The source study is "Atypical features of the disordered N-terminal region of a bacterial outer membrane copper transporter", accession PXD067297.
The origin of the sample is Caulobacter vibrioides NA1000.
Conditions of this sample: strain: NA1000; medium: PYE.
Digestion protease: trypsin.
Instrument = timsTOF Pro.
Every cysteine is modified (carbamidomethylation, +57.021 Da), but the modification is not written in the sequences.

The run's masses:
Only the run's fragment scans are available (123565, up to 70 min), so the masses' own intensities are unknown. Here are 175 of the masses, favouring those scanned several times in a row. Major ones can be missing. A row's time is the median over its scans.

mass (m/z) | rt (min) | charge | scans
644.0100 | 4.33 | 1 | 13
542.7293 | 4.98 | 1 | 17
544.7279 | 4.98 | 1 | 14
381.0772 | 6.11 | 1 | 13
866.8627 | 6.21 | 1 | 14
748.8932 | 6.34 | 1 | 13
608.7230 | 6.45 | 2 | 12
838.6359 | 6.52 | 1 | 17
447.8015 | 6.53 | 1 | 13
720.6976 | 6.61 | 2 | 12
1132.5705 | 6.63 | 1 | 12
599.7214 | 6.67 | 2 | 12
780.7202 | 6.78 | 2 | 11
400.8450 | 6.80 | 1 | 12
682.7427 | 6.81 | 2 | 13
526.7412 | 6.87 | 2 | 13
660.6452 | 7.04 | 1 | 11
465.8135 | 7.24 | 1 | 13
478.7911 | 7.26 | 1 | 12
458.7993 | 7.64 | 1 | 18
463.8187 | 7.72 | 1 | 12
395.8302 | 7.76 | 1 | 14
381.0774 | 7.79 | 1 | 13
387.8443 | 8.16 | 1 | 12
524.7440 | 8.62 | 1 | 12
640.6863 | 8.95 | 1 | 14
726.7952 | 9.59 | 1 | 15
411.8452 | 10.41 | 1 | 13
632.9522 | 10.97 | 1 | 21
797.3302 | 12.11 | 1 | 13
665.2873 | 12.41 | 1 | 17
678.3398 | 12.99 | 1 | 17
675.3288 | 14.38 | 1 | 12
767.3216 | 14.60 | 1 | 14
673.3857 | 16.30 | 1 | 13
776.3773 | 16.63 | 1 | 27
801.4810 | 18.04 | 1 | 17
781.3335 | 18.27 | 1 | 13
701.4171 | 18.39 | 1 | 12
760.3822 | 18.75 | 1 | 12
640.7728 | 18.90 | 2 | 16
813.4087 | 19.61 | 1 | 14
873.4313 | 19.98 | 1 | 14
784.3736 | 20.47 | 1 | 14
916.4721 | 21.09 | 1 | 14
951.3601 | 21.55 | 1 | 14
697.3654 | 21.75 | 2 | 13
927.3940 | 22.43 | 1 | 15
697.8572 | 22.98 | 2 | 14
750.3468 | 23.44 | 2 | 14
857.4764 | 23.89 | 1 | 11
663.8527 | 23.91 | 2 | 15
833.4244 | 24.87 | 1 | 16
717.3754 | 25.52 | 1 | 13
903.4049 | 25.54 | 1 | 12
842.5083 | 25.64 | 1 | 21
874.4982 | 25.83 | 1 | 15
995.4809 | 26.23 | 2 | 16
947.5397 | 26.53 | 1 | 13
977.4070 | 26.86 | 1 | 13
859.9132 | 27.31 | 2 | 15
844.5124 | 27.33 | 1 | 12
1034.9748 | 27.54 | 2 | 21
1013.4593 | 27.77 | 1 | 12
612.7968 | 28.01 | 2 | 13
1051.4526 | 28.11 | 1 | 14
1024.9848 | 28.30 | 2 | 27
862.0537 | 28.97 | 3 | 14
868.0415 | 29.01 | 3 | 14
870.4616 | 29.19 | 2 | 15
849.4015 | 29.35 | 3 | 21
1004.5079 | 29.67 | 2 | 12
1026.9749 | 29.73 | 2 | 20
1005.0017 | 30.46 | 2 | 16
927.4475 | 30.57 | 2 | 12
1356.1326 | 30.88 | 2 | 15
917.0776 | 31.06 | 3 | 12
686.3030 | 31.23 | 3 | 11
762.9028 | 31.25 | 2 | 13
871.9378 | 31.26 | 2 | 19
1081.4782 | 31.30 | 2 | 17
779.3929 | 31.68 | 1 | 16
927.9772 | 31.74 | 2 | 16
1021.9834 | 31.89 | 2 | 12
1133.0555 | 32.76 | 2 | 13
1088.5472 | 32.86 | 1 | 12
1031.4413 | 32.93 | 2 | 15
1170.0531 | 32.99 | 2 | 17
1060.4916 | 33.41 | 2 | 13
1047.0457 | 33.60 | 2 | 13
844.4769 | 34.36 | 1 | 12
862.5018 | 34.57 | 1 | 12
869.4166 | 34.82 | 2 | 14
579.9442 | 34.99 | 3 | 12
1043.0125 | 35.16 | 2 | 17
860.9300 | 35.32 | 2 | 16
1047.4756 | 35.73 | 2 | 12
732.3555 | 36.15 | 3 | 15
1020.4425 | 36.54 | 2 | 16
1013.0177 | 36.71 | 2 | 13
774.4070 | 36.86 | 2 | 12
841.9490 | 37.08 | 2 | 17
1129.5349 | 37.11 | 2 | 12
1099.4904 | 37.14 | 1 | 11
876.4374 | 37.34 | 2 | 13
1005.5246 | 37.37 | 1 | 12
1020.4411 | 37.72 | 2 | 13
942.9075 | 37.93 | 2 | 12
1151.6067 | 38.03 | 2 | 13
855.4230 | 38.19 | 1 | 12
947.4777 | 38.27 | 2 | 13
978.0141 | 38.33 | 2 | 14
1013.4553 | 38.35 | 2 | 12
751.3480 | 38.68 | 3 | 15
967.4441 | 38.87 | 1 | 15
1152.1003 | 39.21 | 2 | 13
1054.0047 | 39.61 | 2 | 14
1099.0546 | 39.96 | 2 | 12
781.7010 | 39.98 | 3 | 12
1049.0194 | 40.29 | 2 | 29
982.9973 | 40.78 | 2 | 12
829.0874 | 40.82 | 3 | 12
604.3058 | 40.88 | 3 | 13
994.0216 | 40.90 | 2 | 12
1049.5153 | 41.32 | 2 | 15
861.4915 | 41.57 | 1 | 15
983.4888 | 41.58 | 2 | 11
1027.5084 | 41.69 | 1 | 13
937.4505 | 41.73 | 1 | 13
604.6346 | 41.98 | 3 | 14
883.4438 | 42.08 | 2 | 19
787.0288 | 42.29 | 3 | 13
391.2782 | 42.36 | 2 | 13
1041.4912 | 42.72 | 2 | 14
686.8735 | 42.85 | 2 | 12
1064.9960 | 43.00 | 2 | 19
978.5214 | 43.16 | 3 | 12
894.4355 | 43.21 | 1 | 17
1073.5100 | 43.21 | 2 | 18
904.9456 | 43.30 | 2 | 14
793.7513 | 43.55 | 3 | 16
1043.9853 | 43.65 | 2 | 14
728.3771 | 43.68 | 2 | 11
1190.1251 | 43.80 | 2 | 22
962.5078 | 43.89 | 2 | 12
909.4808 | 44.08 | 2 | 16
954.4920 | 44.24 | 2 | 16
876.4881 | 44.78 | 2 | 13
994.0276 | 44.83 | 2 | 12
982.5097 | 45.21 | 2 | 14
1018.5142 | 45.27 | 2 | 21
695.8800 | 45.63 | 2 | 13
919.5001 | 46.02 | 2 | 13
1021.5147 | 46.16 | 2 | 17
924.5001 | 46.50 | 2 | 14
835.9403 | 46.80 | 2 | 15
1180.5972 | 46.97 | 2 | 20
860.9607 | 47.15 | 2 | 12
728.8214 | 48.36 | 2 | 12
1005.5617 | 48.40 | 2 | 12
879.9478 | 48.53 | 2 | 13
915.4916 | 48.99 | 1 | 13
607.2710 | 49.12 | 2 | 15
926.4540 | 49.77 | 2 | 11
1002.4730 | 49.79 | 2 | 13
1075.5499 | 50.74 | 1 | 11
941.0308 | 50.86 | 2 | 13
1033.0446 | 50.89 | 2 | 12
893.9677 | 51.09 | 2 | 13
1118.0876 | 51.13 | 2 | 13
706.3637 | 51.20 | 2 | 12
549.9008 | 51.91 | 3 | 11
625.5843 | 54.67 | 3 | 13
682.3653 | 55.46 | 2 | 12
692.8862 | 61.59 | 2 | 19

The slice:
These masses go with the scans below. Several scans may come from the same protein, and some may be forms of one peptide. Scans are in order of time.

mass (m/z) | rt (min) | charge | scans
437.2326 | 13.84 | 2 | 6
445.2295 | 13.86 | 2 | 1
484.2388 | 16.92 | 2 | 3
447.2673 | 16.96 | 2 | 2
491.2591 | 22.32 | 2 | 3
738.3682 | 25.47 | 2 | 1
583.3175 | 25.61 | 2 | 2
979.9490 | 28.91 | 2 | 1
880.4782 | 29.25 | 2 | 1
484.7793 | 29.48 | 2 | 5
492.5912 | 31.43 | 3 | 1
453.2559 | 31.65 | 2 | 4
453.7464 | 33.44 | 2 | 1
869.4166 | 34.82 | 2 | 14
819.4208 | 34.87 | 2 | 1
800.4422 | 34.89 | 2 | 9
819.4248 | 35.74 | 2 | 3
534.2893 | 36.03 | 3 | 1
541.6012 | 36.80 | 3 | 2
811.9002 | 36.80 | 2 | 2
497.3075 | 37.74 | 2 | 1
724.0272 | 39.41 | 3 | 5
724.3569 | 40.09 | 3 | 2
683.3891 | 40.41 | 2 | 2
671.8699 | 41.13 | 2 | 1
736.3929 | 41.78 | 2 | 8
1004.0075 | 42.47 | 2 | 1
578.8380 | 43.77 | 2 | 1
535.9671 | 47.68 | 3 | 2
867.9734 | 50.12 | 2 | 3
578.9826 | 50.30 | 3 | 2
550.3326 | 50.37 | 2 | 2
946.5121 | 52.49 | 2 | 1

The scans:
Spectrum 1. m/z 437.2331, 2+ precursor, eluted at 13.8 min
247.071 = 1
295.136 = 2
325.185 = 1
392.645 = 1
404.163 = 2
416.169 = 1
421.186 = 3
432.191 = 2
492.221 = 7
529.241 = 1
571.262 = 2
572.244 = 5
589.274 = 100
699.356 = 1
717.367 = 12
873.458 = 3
Candidate sequences:
- GVKPAMDR (confident, 99%)
From: Large ribosomal subunit protein bL25 (rplY, B8GZU9)
Ions assigned: y3 = 421.186, y4 = 492.221, y5 = 589.274, y5++ = 295.136, y6 = 717.367, b7 = 699.356, y3-NH3 = 404.163, y5-H2O = 571.262, y5-NH3 = 572.244, parent = 873.458

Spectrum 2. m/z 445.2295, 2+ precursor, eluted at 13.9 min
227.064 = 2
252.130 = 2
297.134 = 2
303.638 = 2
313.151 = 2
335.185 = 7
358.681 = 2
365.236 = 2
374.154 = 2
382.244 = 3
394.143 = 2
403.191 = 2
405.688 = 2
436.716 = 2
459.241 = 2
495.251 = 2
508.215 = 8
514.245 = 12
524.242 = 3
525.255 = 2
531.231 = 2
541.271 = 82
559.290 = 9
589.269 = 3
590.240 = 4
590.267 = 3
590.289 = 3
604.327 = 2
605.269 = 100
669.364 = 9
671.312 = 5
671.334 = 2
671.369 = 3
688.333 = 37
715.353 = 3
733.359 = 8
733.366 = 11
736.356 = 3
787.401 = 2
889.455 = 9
Against scan 1, the neutral mass is about 15.99 Da heavier. Moved by the same mass: that scan's b7 to 715.353, y4 to 508.215, y5 to 605.269, y6 to 733.366.
Candidate sequences:
- GVKPAM[Oxidation]DR (fairly confident, 95%)
From: Large ribosomal subunit protein bL25 (rplY, B8GZU9)
Ions assigned: y4 = 508.215, y5 = 605.269, y6 = 733.366, b4 = 382.244, b7 = 715.353, y5-CH4SO = 541.271, y6-CH4SO = 669.364, parent-NH3++ = 436.716, parent = 889.455

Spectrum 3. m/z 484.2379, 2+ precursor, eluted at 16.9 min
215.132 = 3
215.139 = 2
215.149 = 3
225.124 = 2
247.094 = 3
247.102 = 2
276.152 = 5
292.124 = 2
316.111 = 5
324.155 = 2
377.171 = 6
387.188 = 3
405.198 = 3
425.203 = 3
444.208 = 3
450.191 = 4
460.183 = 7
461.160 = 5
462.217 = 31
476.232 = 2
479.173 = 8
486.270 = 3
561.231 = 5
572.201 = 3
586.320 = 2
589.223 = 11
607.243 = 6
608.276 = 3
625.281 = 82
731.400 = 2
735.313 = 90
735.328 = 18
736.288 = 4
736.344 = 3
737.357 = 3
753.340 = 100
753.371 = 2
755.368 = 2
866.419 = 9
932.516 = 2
Candidate sequences:
- TLQYGEEK (confident, 99%)
From: Large ribosomal subunit protein bL25 (rplY, B8GZU9)
Ions assigned: y2 = 276.152, y3 = 405.198, y4 = 462.217, y5 = 625.281, y6 = 753.340, y6++ = 377.171, y7 = 866.419, b2 = 215.139, y3-H2O = 387.188, y4-H2O = 444.208, y6-H2O = 735.328, y7-NH3++ = 425.203, internal-GEE = 316.111, internal-YGEE = 479.173

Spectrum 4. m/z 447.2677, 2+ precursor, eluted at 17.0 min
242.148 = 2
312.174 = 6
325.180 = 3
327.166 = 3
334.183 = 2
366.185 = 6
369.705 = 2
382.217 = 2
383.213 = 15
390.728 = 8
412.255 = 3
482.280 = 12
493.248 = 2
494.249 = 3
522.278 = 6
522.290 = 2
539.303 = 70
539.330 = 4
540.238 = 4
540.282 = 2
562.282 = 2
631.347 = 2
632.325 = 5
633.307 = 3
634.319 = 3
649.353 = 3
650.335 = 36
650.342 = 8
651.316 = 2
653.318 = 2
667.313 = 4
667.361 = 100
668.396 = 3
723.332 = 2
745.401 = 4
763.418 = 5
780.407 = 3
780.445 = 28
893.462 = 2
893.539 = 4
Candidate sequences:
- ILQGVAHR (confident, 99%)
From: Beta-ketoacyl-[acyl-carrier-protein] synthase III (fabH, Q9A8I4)
Ions assigned: y2 = 312.174, y3 = 383.213, y4 = 482.280, y5 = 539.303, y6 = 667.361, y6++ = 334.183, y7 = 780.445, y7++ = 390.728, b4 = 412.255, y3-NH3 = 366.185, y5-NH3 = 522.278, y6-NH3 = 650.335, y7-NH3 = 763.418, y7-NH3++ = 382.217, internal-LQ = 242.148

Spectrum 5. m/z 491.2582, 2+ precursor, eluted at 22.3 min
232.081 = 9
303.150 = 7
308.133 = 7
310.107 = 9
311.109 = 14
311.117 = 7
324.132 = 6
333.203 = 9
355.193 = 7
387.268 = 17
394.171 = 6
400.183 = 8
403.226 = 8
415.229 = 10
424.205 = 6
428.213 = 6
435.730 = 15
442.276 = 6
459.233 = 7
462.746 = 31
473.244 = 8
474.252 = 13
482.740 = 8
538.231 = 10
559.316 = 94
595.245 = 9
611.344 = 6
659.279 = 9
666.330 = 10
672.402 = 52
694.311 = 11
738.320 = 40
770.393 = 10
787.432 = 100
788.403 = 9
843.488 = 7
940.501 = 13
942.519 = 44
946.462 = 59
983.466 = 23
Candidate sequences:
- GHDIGDVIR (confident, 99%)
From: Large ribosomal subunit protein bL25 (rplY, B8GZU9)
Ions assigned: y3 = 387.268, y5 = 559.316, y6 = 672.402, y7 = 787.432, y8++ = 462.746, b6 = 595.245, b7 = 694.311, y7-NH3 = 770.393, parent-NH3++ = 482.740

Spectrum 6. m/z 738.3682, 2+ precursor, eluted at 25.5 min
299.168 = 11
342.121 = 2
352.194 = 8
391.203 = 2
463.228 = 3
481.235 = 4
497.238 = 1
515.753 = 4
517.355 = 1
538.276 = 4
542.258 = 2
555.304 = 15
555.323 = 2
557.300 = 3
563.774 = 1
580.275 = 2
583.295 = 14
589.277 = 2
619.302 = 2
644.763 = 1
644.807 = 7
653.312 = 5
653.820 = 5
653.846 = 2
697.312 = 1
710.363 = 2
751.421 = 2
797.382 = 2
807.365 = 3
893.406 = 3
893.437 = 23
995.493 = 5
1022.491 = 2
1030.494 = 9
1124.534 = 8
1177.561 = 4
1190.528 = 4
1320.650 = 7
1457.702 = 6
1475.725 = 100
Candidate sequences:
- AVQFHPVTDEPVH (confident, 99%)
From: Large ribosomal subunit protein bL25 (rplY, B8GZU9)
Ions assigned: y3 = 352.194, y4 = 481.235, y6 = 697.312, y8 = 893.437, y9 = 1030.494, y9++ = 515.753, y10 = 1177.561, y10++ = 589.277, y11++ = 653.312, b3 = 299.168, b5 = 583.295, b9 = 995.493, b10 = 1124.534, b12 = 1320.650, y4-H2O = 463.228, y10-H2O++ = 580.275, y11-NH3++ = 644.807, a5 = 555.304, parent = 1475.725, y11++ 13C = 653.820

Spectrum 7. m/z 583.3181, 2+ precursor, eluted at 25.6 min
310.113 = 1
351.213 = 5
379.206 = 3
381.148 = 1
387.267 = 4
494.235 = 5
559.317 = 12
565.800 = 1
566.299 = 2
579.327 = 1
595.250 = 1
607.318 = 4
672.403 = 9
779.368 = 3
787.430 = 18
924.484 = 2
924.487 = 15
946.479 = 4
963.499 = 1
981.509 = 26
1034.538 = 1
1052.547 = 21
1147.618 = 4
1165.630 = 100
Against scan 5, this peptide measures about 184.12 Da heavier. Shared peaks include scan 5's y3, y5, y6 and y7. Shifted by that mass: that scan's b6 to 779.368 (b8 here).
Candidate sequences:
- LAGHDIGDVIR (confident, 99%)
From: Large ribosomal subunit protein bL25 (rplY, B8GZU9)
Ions assigned: y3 = 387.267, y5 = 559.317, y6 = 672.403, y7 = 787.430, y8 = 924.487, y9 = 981.509, y10 = 1052.547, b4 = 379.206, b5 = 494.235, b6 = 607.318, b8 = 779.368, y9-H2O = 963.499, y10-H2O = 1034.538, a4 = 351.213, a6 = 579.327, parent = 1165.630, internal-GHD = 310.113, internal-AGHD = 381.148

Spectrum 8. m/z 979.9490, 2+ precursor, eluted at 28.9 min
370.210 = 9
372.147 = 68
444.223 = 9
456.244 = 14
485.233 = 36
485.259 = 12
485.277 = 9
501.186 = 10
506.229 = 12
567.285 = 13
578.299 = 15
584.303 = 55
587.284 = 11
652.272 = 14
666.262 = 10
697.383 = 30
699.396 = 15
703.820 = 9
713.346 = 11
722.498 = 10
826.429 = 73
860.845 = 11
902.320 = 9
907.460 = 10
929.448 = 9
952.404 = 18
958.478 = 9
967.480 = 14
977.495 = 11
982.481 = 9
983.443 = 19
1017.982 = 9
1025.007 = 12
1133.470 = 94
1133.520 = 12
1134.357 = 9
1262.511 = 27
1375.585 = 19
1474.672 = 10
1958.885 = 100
Candidate sequences:
- DGAGAIVLEPGEGEGTTDDR (fairly confident, 90%)
From: Beta-ketoacyl-[acyl-carrier-protein] synthase III (fabH, Q9A8I4)
Ions assigned: y4 = 506.229, y11 = 1133.470, y12 = 1262.511, y13 = 1375.585, y14 = 1474.672, b5 = 372.147, b6 = 485.233, b7 = 584.303, b8 = 697.383, b9 = 826.429, parent = 1958.885

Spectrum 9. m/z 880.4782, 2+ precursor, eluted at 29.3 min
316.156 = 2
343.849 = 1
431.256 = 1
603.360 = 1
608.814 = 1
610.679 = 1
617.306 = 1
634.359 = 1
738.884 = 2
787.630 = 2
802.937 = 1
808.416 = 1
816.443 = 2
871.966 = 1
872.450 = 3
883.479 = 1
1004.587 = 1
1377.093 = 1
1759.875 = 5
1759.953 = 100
Candidate sequences:
- GVKPAMDRDFVIANVK (tentative, 55%)
From: Large ribosomal subunit protein bL25 (rplY, B8GZU9), if the peptide is right
Ions assigned: y4 = 431.256, b11++ = 608.814, parent-NH3++ = 871.966, parent = 1759.953

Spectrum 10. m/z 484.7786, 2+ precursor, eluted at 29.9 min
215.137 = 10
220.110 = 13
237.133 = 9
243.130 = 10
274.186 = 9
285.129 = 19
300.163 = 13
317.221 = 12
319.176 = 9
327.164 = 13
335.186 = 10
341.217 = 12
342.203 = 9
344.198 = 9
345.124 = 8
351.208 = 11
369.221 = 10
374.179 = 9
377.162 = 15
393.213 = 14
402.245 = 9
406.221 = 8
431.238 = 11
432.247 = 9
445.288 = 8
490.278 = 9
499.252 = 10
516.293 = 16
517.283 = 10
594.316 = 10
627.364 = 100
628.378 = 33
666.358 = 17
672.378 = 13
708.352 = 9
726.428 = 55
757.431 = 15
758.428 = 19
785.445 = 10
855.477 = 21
Candidate sequences:
- IEVPVHFK (fairly confident, 95%)
From: Large ribosomal subunit protein bL25 (rplY, B8GZU9)
Ions assigned: y3 = 431.238, y5 = 627.364, y6 = 726.428, y7 = 855.477, b2 = 243.130, b3 = 342.203, a2 = 215.137

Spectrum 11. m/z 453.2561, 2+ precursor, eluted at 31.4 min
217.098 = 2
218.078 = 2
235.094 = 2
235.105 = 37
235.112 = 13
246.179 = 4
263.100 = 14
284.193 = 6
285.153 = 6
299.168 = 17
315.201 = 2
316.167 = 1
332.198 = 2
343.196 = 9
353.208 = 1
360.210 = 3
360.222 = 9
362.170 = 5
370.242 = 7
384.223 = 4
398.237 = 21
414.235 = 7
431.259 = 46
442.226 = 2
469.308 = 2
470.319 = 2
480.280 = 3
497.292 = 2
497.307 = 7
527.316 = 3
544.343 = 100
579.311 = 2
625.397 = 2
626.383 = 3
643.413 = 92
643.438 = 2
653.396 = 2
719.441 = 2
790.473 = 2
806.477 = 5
Candidate sequences:
- DFVIANVK (confident, 99%)
From: Large ribosomal subunit protein bL25 (rplY, B8GZU9)
Ions assigned: y2 = 246.179, y3 = 360.222, y4 = 431.259, y5 = 544.343, y6 = 643.413, y7 = 790.473, b2 = 263.100, b3 = 362.170, y3-NH3 = 343.196, y4-NH3 = 414.235, y5-NH3 = 527.316, y6-NH3 = 626.383, a2 = 235.105, internal-ANV = 285.153, internal-IAN = 299.168, internal-VIAN = 398.237

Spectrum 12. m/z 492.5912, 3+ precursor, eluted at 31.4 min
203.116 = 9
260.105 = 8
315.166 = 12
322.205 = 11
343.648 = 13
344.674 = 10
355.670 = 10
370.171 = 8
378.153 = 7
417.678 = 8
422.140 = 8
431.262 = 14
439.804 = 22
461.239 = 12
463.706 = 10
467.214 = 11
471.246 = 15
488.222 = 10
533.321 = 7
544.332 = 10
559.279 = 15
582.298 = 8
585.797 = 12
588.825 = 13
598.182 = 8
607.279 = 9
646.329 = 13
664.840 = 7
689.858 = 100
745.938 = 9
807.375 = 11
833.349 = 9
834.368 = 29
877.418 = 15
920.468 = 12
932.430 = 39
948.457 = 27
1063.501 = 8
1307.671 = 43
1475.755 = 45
Compared with scan 11, this peptide measures about 570.25 Da heavier. The peaks in common include that scan's y4. Moved by the same mass: that scan's b2 to 833.349 (b7 here), b3 to 932.430 (b8 here).
Candidate sequences:
- PAMDRDFVIANVK (confident, 99%)
From: Large ribosomal subunit protein bL25 (rplY, B8GZU9)
Ions assigned: y4 = 431.262, y6++ = 322.205, y10++ = 588.825, y11 = 1307.671, y12++ = 689.858, b6++ = 343.648, b7 = 833.349, b8 = 932.430, b11-NH3++ = 607.279, parent = 1475.755

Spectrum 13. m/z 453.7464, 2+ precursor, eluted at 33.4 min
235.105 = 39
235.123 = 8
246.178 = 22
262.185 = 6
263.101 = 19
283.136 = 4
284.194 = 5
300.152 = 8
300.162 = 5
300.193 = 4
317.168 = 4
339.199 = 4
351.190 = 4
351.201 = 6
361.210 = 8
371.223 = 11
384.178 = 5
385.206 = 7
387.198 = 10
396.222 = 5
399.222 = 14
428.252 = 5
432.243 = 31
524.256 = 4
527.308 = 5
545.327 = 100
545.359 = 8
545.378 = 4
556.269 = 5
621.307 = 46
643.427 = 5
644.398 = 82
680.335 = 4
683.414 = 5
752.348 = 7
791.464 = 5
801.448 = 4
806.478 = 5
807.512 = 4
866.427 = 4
Against scan 11, this peptide measures about 0.98 Da heavier. Shared peaks include that scan's b2 and y2. Moved by the same mass: that scan's y3 to 361.210, y4 to 432.243, y5 to 545.327, y6 to 644.398, y7 to 791.464.
Candidate sequences:
- DFVIAN[Deamidated]VK (confident, 99%)
From: Large ribosomal subunit protein bL25 (rplY, B8GZU9)
Ions assigned: y2 = 246.178, y3 = 361.210, y4 = 432.243, y5 = 545.327, y6 = 644.398, y7 = 791.464, b2 = 263.101, a2 = 235.105, internal-VIA = 284.194, internal-IAN[Deamidated] = 300.152, internal-VIAN[Deamidated] = 399.222

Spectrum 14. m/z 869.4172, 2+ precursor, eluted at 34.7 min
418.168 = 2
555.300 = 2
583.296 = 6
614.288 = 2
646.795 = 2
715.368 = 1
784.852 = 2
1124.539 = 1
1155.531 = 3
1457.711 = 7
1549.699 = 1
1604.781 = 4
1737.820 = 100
Relative to scan 6, this peptide measures about 262.10 Da heavier. Shared peaks include scan 6's b5 and b10. Moved by the same mass, divided by the ion's charge: scan 6's y3 to 614.288 (y5 here), y8 to 1155.531 (y10 here), y9++ to 646.795 (y11++ here).
Candidate sequences:
- AVQFHPVTDEPVHFD (fairly confident, 90%)
From: Large ribosomal subunit protein bL25 (rplY, B8GZU9)
Ions assigned: y3 = 418.168, y5 = 614.288, y10 = 1155.531, y11++ = 646.795, b5 = 583.296, b10 = 1124.539, b13 = 1457.711, b14 = 1604.781, y13-H2O = 1549.699, a5 = 555.300, parent = 1737.820

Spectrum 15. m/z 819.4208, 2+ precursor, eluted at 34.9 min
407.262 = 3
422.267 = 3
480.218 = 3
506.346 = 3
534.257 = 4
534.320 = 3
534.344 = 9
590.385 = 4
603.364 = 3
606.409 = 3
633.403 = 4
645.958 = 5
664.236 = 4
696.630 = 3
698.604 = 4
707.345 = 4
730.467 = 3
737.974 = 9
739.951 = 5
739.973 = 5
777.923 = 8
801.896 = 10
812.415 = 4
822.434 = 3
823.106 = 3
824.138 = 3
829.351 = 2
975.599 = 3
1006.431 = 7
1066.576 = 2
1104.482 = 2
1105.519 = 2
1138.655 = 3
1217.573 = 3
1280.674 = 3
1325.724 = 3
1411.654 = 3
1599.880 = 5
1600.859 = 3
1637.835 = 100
Candidate sequences:
- LLGHLVTLQYGEEK with a potassium ion in place of a proton (+37.956 Da) (unlocalised) (tentative, 40%)
From: Large ribosomal subunit protein bL25 (rplY, B8GZU9), if the peptide is right
Ions assigned: y9 = 1104.482, y10 = 1217.573, y12 = 1411.654, b5 = 534.344, b6 = 633.403, b9 = 975.599, b10 = 1138.655

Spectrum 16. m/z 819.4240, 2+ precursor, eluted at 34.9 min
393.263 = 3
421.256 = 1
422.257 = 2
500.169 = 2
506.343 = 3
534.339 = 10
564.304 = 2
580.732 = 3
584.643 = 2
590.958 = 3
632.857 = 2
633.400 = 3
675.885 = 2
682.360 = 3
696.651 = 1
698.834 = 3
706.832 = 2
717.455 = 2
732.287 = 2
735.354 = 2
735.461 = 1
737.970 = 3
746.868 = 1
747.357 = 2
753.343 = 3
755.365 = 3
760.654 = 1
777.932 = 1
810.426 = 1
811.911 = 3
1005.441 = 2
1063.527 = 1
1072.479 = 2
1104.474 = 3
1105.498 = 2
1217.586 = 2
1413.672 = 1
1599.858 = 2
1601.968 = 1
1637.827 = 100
Candidate sequences:
- LLGHLVTLQYGEEK + a potassium ion in place of a proton (+37.956 Da) (site open) (doubtful, 30%)
From: Large ribosomal subunit protein bL25 (rplY, B8GZU9), if the peptide is right
Ions assigned: y4 = 500.169, y8 = 1005.441, y10 = 1217.586, b4 = 421.256, b5 = 534.339, b6 = 633.400, a4 = 393.263, a5 = 506.343, parent-H2O++ = 810.426, parent = 1637.827

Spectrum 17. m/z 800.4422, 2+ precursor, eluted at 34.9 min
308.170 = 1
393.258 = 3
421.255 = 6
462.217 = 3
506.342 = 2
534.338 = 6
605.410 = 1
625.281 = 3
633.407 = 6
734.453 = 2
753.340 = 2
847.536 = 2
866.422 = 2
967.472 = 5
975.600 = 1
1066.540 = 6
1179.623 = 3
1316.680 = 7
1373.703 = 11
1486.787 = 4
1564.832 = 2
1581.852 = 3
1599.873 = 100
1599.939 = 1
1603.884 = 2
Relative to scan 3, the neutral mass is about 632.41 Da heavier. Recurring here: that scan's y4, y5, y6 and y7. Moved by the same mass: scan 3's b2 to 847.536 (b8 here).
Candidate sequences:
- LLGHLVTLQYGEEK (confident, 99%)
From: Large ribosomal subunit protein bL25 (rplY, B8GZU9)
Ions assigned: y4 = 462.217, y5 = 625.281, y6 = 753.340, y7 = 866.422, y8 = 967.472, y9 = 1066.540, y10 = 1179.623, y11 = 1316.680, y12 = 1373.703, y13 = 1486.787, b4 = 421.255, b5 = 534.338, b6 = 633.407, b7 = 734.453, b8 = 847.536, b9 = 975.600, a4 = 393.258, a5 = 506.342, a6 = 605.410, parent = 1599.873, internal-LGH = 308.170

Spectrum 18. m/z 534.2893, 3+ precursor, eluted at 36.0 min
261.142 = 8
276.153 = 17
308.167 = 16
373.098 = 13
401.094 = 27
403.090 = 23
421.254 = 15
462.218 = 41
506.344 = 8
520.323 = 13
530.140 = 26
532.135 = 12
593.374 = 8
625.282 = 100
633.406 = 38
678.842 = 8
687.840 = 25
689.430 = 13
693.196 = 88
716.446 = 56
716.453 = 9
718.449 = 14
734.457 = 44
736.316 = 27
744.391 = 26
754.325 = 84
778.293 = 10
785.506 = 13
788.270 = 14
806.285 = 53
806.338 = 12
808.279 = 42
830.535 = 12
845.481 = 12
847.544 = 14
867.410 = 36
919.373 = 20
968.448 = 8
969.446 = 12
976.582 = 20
Relative to scan 17, the neutral mass is about 0.98 Da heavier. Shared peaks include scan 17's b4, b6, b7, b8, y4 and y5. Moved by the same mass: that scan's b9 to 976.582, y6 to 754.325, y7 to 867.410, y8 to 968.448.
Candidate sequences:
- LLGHLVTLQ[Deamidated]YGEEK (confident, 98%)
From: Large ribosomal subunit protein bL25 (rplY, B8GZU9)
Ions assigned: y2 = 276.153, y4 = 462.218, y5 = 625.282, y6 = 754.325, y7 = 867.410, y8 = 968.448, y12++ = 687.840, y13++ = 744.391, b4 = 421.254, b6 = 633.406, b7 = 734.457, b8 = 847.544, b9 = 976.582, y6-H2O = 736.316, y12-H2O++ = 678.842, b7-H2O = 716.446

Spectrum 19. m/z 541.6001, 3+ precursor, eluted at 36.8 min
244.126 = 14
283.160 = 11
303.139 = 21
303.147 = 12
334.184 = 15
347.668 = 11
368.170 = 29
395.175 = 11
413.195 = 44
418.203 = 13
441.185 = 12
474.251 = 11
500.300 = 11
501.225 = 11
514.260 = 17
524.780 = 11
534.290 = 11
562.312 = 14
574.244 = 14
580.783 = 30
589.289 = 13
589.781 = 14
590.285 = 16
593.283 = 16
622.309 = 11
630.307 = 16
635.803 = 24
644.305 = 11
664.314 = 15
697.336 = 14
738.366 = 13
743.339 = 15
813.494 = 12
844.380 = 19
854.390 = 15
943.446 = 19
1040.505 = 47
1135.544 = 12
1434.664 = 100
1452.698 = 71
Compared with scan 6, this peptide measures about 147.06 Da heavier. Moved by the same mass, divided by the ion's charge: that scan's y6 to 844.380 (y7 here), y8 to 1040.505 (y9 here), y9++ to 589.289 (y10++ here).
Candidate sequences:
- AVQFHPVTDEPVHF (confident, 99%)
From: Large ribosomal subunit protein bL25 (rplY, B8GZU9)
Ions assigned: y2 = 303.147, y6 = 743.339, y7 = 844.380, y8 = 943.446, y9 = 1040.505, y10++ = 589.289, y12 = 1452.698, internal-QFH = 413.195

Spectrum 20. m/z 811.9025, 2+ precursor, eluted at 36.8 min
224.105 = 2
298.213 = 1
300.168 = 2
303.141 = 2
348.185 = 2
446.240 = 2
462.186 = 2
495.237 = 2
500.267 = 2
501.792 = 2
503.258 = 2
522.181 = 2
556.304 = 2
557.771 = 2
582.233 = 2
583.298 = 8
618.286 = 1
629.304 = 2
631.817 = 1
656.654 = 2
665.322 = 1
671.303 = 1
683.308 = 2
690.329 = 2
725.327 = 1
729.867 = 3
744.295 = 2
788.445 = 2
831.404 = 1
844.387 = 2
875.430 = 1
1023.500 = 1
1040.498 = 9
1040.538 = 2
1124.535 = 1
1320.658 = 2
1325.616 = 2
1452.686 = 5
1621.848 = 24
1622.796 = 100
The same neutral mass as scan 19, at another charge and at about the same time. Recurring here: scan 19's y2, y7, y9 and y12.
Candidate sequences:
- AVQFHPVTDEPVHF (fairly confident, 85%)
From: Large ribosomal subunit protein bL25 (rplY, B8GZU9)
Ions assigned: y2 = 303.141, y7 = 844.387, y9 = 1040.498, y12 = 1452.686, b4 = 446.240, b5 = 583.298, b10 = 1124.535, b12 = 1320.658, y6-H2O = 725.327, parent = 1622.796

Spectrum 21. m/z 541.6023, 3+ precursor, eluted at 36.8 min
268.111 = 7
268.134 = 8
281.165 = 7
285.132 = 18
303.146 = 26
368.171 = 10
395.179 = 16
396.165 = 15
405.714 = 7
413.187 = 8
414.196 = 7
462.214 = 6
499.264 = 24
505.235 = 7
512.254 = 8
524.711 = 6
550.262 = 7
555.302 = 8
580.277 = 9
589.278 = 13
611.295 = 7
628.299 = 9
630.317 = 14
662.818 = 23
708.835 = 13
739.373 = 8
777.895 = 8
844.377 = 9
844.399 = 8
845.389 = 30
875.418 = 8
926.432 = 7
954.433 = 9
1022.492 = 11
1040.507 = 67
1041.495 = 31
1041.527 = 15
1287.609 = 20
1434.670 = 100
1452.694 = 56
The same neutral mass as scan 20, at another charge and at about the same time. The peaks in common include scan 20's y2, y7, y9 and y12.
Candidate sequences:
- AVQFHPVTDEPVHF (confident, 99%)
From: Large ribosomal subunit protein bL25 (rplY, B8GZU9)
Ions assigned: y2 = 303.146, y4 = 499.264, y5 = 628.299, y7 = 844.377, y9 = 1040.507, y10++ = 589.278, y11++ = 662.818, y12 = 1452.694, b11++ = 611.295, y2-H2O = 285.132, y9-H2O = 1022.492, y10-H2O++ = 580.277, y12-H2O = 1434.670, b3-H2O = 281.165

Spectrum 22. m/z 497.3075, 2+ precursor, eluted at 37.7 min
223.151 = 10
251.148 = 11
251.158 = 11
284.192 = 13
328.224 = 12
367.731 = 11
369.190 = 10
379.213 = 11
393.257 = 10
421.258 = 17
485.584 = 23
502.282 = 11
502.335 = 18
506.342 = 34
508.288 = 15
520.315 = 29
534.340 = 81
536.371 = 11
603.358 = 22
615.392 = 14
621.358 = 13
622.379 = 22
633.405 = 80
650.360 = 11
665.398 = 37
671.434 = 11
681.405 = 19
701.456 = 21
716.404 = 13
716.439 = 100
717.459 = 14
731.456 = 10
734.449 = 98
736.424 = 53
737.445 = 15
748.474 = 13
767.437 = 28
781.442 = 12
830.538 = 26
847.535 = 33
Compared with scan 17, this peptide measures about 606.27 Da lighter. The peaks in common include that scan's b4, b5, b6, b7 and b8. Moved by the same mass: scan 17's y12 to 767.437 (y7 here).
Candidate sequences:
- LLGHLVTLQ (confident, 99%)
From: Large ribosomal subunit protein bL25 (rplY, B8GZU9)
Ions assigned: y7 = 767.437, b3 = 284.192, b4 = 421.258, b5 = 534.340, b6 = 633.405, b7 = 734.449, b7++ = 367.731, b8 = 847.535, b6-H2O = 615.392, b7-H2O = 716.439, a4 = 393.257, a5 = 506.342, internal-HL = 251.148

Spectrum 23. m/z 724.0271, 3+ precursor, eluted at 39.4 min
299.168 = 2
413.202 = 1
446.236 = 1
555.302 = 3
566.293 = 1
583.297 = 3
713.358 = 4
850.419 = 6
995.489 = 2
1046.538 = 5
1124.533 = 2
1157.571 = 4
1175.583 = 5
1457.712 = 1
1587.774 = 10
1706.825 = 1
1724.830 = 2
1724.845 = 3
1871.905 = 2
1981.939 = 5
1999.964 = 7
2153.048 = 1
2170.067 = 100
Compared with scan 14, the neutral mass is about 432.24 Da heavier. Recurring here: that scan's b5, b10 and b13. Moved by the same mass: scan 14's y3 to 850.419 (y6 here), y5 to 1046.538 (y8 here), y10 to 1587.774 (y13 here).
Candidate sequences:
- AVQFHPVTDEPVHFDLYR (confident, 99%)
From: Large ribosomal subunit protein bL25 (rplY, B8GZU9)
Ions assigned: y4 = 566.293, y5 = 713.358, y6 = 850.419, y8 = 1046.538, y9 = 1175.583, y13 = 1587.774, y14 = 1724.845, y15 = 1871.905, y16 = 1999.964, b3 = 299.168, b4 = 446.236, b5 = 583.297, b9 = 995.489, b10 = 1124.533, b13 = 1457.712, y9-H2O = 1157.571, y14-H2O = 1706.825, y16-H2O = 1981.939, a5 = 555.302, parent = 2170.067, internal-PVTD = 413.202

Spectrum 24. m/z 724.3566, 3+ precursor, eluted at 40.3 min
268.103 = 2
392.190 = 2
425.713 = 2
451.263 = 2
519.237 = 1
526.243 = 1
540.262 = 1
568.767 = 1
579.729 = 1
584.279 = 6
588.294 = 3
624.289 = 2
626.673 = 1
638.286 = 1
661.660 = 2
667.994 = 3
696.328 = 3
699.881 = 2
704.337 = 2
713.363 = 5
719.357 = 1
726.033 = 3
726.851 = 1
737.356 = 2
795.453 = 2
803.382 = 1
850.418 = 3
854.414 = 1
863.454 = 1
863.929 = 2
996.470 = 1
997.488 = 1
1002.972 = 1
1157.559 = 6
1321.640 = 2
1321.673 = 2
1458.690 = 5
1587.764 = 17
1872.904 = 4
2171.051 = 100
Compared with scan 23, the neutral mass is about 0.99 Da heavier. Recurring here: that scan's y5, y6 and y13. Shifted by that mass: that scan's b5 to 584.279, b9 to 996.470, b13 to 1458.690.
Candidate sequences:
- AVQ[Deamidated]FHPVTDEPVHFDLYR (leaning, 80%)
From: Large ribosomal subunit protein bL25 (rplY, B8GZU9), if the peptide is right
Ions assigned: y3 = 451.263, y5 = 713.363, y6 = 850.418, y6++ = 425.713, y9++ = 588.294, y11++ = 696.328, y13 = 1587.764, b5 = 584.279, b9 = 996.470, b12 = 1321.640, b13 = 1458.690, b14++ = 803.382, y9-H2O = 1157.559, y12-NH3++ = 737.356, y14-NH3++ = 854.414, parent = 2171.051

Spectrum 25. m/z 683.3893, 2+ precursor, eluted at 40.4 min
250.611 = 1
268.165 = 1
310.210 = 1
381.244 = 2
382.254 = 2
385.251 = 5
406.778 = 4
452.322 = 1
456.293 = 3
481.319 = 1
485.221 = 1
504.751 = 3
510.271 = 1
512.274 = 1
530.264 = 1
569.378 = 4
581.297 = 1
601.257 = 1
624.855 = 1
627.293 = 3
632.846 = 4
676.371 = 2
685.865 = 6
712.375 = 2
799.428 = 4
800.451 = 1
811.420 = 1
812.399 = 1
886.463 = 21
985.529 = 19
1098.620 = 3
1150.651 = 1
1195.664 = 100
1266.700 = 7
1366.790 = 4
Candidate sequences:
- VAPIVSDDLAPLR (confident, 99%)
From: Shikimate kinase (aroK, B8H331)
Ions assigned: y3 = 385.251, y4 = 456.293, y5 = 569.378, y7 = 799.428, y8 = 886.463, y9 = 985.529, y10 = 1098.620, y11 = 1195.664, y12 = 1266.700, b3 = 268.165, b4 = 381.244, y12-H2O++ = 624.855, internal-PIV = 310.210, internal-PIVSD = 512.274, internal-PIVSDD = 627.293

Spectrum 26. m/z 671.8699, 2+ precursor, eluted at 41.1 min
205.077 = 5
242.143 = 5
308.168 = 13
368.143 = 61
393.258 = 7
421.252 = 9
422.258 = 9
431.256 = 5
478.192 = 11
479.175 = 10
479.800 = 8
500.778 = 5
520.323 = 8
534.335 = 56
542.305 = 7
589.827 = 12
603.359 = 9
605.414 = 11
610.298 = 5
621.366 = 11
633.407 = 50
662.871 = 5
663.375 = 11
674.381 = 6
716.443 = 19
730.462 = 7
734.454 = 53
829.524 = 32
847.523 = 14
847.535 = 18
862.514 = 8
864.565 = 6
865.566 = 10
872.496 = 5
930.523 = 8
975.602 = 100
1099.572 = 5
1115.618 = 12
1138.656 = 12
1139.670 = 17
Relative to scan 17, the neutral mass is about 257.14 Da lighter. Recurring here: that scan's b4, b5, b6, b7, b8 and b9. Shifted by that mass: scan 17's y4 to 205.077 (y2 here), y5 to 368.143 (y3 here).
Candidate sequences:
- LLGHLVTLQYGE (confident, 99%)
From: Large ribosomal subunit protein bL25 (rplY, B8GZU9)
Ions assigned: y2 = 205.077, y3 = 368.143, b4 = 421.252, b5 = 534.335, b6 = 633.407, b7 = 734.454, b8 = 847.535, b9 = 975.602, b10 = 1138.656, y4-H2O = 478.192, y4-NH3 = 479.175, b7-H2O = 716.443, b8-H2O = 829.524, b11-NH3++ = 589.827, a4 = 393.258, a6 = 605.414, parent-H2O++ = 662.871, internal-LGH = 308.168

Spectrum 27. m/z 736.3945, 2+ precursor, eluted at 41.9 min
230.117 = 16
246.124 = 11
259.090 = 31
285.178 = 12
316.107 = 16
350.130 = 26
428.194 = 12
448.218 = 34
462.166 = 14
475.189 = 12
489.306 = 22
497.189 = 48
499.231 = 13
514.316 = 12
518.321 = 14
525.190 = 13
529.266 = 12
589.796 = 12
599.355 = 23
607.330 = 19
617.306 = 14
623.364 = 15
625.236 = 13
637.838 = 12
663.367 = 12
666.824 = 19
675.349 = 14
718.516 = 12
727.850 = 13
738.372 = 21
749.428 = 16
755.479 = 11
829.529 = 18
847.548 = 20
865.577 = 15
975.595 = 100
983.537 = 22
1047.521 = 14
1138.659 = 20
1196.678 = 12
Compared with scan 17, the neutral mass is about 128.10 Da lighter. Recurring here: scan 17's b8 and b9. Moved by the same mass: that scan's y5 to 497.189 (y4 here), y6 to 625.236 (y5 here).
Candidate sequences:
- LLGHLVTLQYGEE (tentative, 50%)
From: Large ribosomal subunit protein bL25 (rplY, B8GZU9), if the peptide is right
Ions assigned: y4 = 497.189, y5 = 625.236, b8 = 847.548, b9 = 975.595, b10 = 1138.659, y2-H2O = 259.090, b8-H2O = 829.529

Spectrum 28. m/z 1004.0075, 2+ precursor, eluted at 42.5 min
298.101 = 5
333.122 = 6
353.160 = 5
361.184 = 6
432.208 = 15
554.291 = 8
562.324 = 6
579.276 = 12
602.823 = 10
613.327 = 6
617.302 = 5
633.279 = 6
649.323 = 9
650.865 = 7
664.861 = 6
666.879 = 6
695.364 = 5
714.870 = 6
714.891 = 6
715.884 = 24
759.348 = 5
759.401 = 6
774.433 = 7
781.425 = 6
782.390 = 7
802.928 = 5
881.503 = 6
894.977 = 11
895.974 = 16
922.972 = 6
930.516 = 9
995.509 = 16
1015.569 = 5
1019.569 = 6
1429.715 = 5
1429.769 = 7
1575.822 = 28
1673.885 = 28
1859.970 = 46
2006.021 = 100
Candidate sequences:
- LLDEPPHVLATGGGAFVNAE (tentative, 40%)
From: Shikimate kinase (aroK, B8H331), if the peptide is right
Ions assigned: y4 = 432.208, y5 = 579.276, b15++ = 714.870, b16 = 1575.822, b18++ = 894.977, b19 = 1859.970, y6-NH3 = 633.279, b12-H2O++ = 613.327, parent-NH3++ = 995.509

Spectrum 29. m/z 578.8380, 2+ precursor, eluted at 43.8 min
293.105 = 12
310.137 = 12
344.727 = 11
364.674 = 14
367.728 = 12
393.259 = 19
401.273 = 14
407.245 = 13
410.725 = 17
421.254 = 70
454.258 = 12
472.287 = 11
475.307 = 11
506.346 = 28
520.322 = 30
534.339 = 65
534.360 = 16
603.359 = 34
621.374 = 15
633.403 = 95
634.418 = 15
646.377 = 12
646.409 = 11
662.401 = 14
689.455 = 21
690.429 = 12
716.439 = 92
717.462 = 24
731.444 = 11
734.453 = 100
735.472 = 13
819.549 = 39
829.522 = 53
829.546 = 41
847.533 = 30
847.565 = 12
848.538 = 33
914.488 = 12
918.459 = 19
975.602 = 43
Against scan 22, the neutral mass is about 163.06 Da heavier. Shared peaks include that scan's b4, b5, b6, b7, b7++ and b8.
Candidate sequences:
- LLGHLVTLQY (confident, 99%)
From: Large ribosomal subunit protein bL25 (rplY, B8GZU9)
Ions assigned: y2 = 310.137, b4 = 421.254, b5 = 534.339, b6 = 633.403, b7 = 734.453, b7++ = 367.728, b8 = 847.533, b9 = 975.602, b7-H2O = 716.439, b8-H2O = 829.522, a4 = 393.259

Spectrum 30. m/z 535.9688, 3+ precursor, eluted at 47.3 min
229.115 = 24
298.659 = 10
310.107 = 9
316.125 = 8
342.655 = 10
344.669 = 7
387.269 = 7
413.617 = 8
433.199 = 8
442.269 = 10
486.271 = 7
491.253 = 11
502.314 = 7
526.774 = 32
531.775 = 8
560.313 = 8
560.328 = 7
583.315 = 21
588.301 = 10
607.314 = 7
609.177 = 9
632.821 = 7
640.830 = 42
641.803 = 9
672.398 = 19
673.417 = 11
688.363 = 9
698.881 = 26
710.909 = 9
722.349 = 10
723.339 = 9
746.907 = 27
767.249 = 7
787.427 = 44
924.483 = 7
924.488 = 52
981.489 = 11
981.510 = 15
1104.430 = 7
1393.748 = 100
Against scan 7, the neutral mass is about 440.26 Da heavier. Recurring here: scan 7's y3, y6, y7, y8 and y9.
Candidate sequences:
- LVIDLAGHDIGDVIR (confident, 99%)
From: Large ribosomal subunit protein bL25 (rplY, B8GZU9)
Ions assigned: y3 = 387.269, y6 = 672.398, y7 = 787.427, y8 = 924.488, y9 = 981.510, y9++ = 491.253, y10++ = 526.774, y11++ = 583.315, y12++ = 640.830, y13 = 1393.748, y14++ = 746.907, y13-H2O++ = 688.363, internal-ID = 229.115

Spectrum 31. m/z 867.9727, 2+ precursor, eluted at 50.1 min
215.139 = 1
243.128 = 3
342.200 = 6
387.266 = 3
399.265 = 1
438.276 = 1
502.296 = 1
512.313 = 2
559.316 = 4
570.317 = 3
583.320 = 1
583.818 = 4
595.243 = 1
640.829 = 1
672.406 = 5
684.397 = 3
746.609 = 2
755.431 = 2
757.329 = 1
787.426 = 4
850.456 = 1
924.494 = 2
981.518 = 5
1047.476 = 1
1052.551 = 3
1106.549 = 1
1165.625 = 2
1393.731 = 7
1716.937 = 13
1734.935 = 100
Relative to scan 30, this peptide measures about 129.05 Da heavier. Recurring here: scan 30's y3, y6, y7, y8, y9, y11++, y12++ and y13.
Candidate sequences:
- ELVIDLAGHDIGDVIR (confident, 99%)
From: Large ribosomal subunit protein bL25 (rplY, B8GZU9)
Ions assigned: y3 = 387.266, y4 = 502.296, y5 = 559.316, y6 = 672.406, y7 = 787.426, y8 = 924.494, y9 = 981.518, y10 = 1052.551, y11 = 1165.625, y11++ = 583.320, y12++ = 640.829, y13 = 1393.731, b3 = 342.200, b5 = 570.317, a2 = 215.139, parent = 1734.935

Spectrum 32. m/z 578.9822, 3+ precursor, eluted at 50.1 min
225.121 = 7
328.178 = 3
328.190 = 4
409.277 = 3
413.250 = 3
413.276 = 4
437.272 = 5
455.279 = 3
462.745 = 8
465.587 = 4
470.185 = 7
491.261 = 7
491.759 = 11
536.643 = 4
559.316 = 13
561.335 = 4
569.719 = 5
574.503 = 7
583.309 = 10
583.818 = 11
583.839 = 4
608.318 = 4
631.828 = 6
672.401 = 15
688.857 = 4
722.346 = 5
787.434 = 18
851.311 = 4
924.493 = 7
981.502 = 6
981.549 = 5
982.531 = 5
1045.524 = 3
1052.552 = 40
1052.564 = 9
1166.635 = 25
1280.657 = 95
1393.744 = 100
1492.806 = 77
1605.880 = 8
Same neutral mass as scan 31, at another charge and at about the same time. Shared peaks include that scan's y5, y6, y7, y8, y9, y10, y11++ and y13.
Candidate sequences:
- ELVIDLAGHDIGDVIR (confident, 99%)
From: Large ribosomal subunit protein bL25 (rplY, B8GZU9)
Ions assigned: y5 = 559.316, y6 = 672.401, y7 = 787.434, y8 = 924.493, y8++ = 462.745, y9 = 981.502, y9++ = 491.261, y10 = 1052.552, y11++ = 583.309, y12 = 1280.657, y13 = 1393.744, y14 = 1492.806, y15 = 1605.880, b4 = 455.279, y6-NH3++ = 328.190, y12-H2O++ = 631.828, y13-NH3++ = 688.857, b2-H2O = 225.121, b4-H2O = 437.272, b10-H2O = 1045.524, b12-H2O++ = 608.318

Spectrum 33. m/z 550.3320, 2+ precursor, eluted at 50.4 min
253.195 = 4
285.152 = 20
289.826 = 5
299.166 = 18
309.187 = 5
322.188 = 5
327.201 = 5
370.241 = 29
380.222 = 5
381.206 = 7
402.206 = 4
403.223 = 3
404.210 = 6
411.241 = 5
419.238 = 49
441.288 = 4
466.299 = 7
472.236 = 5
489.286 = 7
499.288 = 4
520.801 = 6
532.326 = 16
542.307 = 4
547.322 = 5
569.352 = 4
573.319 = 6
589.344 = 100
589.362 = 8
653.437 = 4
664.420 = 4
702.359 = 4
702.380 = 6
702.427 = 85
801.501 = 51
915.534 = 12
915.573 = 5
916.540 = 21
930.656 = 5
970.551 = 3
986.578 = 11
Candidate sequences:
- LANVLGLPFR (confident, 99%)
From: Shikimate kinase (aroK, B8H331)
Ions assigned: y2 = 322.188, y3 = 419.238, y4 = 532.326, y5 = 589.344, y6 = 702.427, y7 = 801.501, y8 = 915.534, y9 = 986.578, b3 = 299.166, y3-NH3 = 402.206, b4-H2O = 380.222, b4-NH3 = 381.206, internal-NVL = 327.201

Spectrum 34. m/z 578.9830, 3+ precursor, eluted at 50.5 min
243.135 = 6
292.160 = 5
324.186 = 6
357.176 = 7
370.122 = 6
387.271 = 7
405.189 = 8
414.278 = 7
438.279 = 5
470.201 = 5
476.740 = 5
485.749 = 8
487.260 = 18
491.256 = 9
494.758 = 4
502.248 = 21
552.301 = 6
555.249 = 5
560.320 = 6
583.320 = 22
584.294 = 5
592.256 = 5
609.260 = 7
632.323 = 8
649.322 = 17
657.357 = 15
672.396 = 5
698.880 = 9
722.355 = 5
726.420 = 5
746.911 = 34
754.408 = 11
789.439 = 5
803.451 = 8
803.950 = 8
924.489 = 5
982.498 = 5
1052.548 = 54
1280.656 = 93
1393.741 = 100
Same precursor as scan 32 and at about the same time. Recurring here: scan 32's y8, y9++, y10, y11++, y12 and y13.
Candidate sequences:
- ELVIDLAGHDIGDVIR (confident, 99%)
From: Large ribosomal subunit protein bL25 (rplY, B8GZU9)
Ions assigned: y3 = 387.271, y8 = 924.489, y9++ = 491.256, y10 = 1052.548, y11++ = 583.320, y12 = 1280.656, y13 = 1393.741, y14++ = 746.911, y15++ = 803.451, b2 = 243.135, y12-NH3++ = 632.323, b5-H2O = 552.301, internal-DLAG = 357.176, y15++ 13C = 803.950

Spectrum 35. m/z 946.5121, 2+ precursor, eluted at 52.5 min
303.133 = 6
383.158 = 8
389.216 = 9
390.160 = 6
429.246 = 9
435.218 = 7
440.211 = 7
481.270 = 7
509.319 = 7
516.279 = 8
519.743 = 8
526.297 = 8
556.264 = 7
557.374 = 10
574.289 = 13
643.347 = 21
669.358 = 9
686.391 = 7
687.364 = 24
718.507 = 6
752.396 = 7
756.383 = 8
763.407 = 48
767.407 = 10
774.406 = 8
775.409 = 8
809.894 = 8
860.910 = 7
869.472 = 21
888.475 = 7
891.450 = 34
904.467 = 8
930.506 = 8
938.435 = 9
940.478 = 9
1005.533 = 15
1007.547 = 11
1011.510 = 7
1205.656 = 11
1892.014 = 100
Candidate sequences: no confident match

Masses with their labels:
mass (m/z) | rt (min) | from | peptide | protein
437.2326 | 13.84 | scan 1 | GVKPAMDR | rplY
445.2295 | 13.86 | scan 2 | GVKPAM[Oxidation]DR | rplY
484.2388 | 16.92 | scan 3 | TLQYGEEK | rplY
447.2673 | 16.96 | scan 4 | ILQGVAHR | fabH
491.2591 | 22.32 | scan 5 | GHDIGDVIR | rplY
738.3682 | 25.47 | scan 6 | AVQFHPVTDEPVH | rplY
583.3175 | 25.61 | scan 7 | LAGHDIGDVIR | rplY
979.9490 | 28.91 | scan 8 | DGAGAIVLEPGEGEGTTDDR | fabH
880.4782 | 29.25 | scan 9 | GVKPAMDRDFVIANVK (uncertain) | rplY, if the peptide is right
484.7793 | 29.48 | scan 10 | IEVPVHFK | rplY
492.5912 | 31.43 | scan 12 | PAMDRDFVIANVK | rplY
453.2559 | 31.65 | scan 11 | DFVIANVK | rplY
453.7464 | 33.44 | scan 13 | DFVIAN[Deamidated]VK | rplY
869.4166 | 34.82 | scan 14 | AVQFHPVTDEPVHFD | rplY
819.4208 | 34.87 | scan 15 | LLGHLVTLQYGEEK plus a potassium ion in place of a proton (+37.956 Da), site not determined (only a guess) | rplY, if the peptide is right
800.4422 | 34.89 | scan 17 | LLGHLVTLQYGEEK | rplY
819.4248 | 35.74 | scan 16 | LLGHLVTLQYGEEK plus a potassium ion in place of a proton (+37.956 Da), site not determined (only a guess) | rplY, if the peptide is right
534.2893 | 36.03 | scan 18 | LLGHLVTLQ[Deamidated]YGEEK | rplY
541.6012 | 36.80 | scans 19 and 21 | AVQFHPVTDEPVHF | rplY
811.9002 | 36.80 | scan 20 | AVQFHPVTDEPVHF | rplY
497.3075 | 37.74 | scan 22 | LLGHLVTLQ | rplY
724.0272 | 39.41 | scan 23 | AVQFHPVTDEPVHFDLYR | rplY
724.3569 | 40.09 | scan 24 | AVQ[Deamidated]FHPVTDEPVHFDLYR (uncertain) | rplY, if the peptide is right
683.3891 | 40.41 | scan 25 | VAPIVSDDLAPLR | aroK
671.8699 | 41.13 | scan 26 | LLGHLVTLQYGE | rplY
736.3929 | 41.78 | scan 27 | LLGHLVTLQYGEE (uncertain) | rplY, if the peptide is right
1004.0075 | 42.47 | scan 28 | LLDEPPHVLATGGGAFVNAE (only a guess) | aroK, if the peptide is right
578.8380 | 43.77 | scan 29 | LLGHLVTLQY | rplY
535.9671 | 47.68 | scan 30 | LVIDLAGHDIGDVIR | rplY
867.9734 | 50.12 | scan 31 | ELVIDLAGHDIGDVIR | rplY
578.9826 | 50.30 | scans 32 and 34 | ELVIDLAGHDIGDVIR | rplY
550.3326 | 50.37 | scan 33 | LANVLGLPFR | aroK
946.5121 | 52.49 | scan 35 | not assigned | -

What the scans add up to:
- Scans 1, 2, 3, 5, 6, 7, 10, 11, 12, 13, 14, 17, 18, 19, 20, 21, 22, 23, 26, 29, 30, 31, 32 and 34: 17 peptides of Large ribosomal subunit protein bL25 (rplY, B8GZU9). These scans cover residues 58-71, 78-95, 104-111, 144-159 and 168-183 of its 197 residues. Scans 9, 15, 16, 24 and 27 may belong here too.
- Scans 4 and 8: 2 peptides of Beta-ketoacyl-[acyl-carrier-protein] synthase III (fabH, Q9A8I4). These scans cover residues 159-178 and 255-262 of its 322 residues.
- Scans 25 and 33: 2 peptides of Shikimate kinase (aroK, B8H331). These scans cover residues 18-30 and 51-60 of its 200 residues. Scan 28 may belong here too.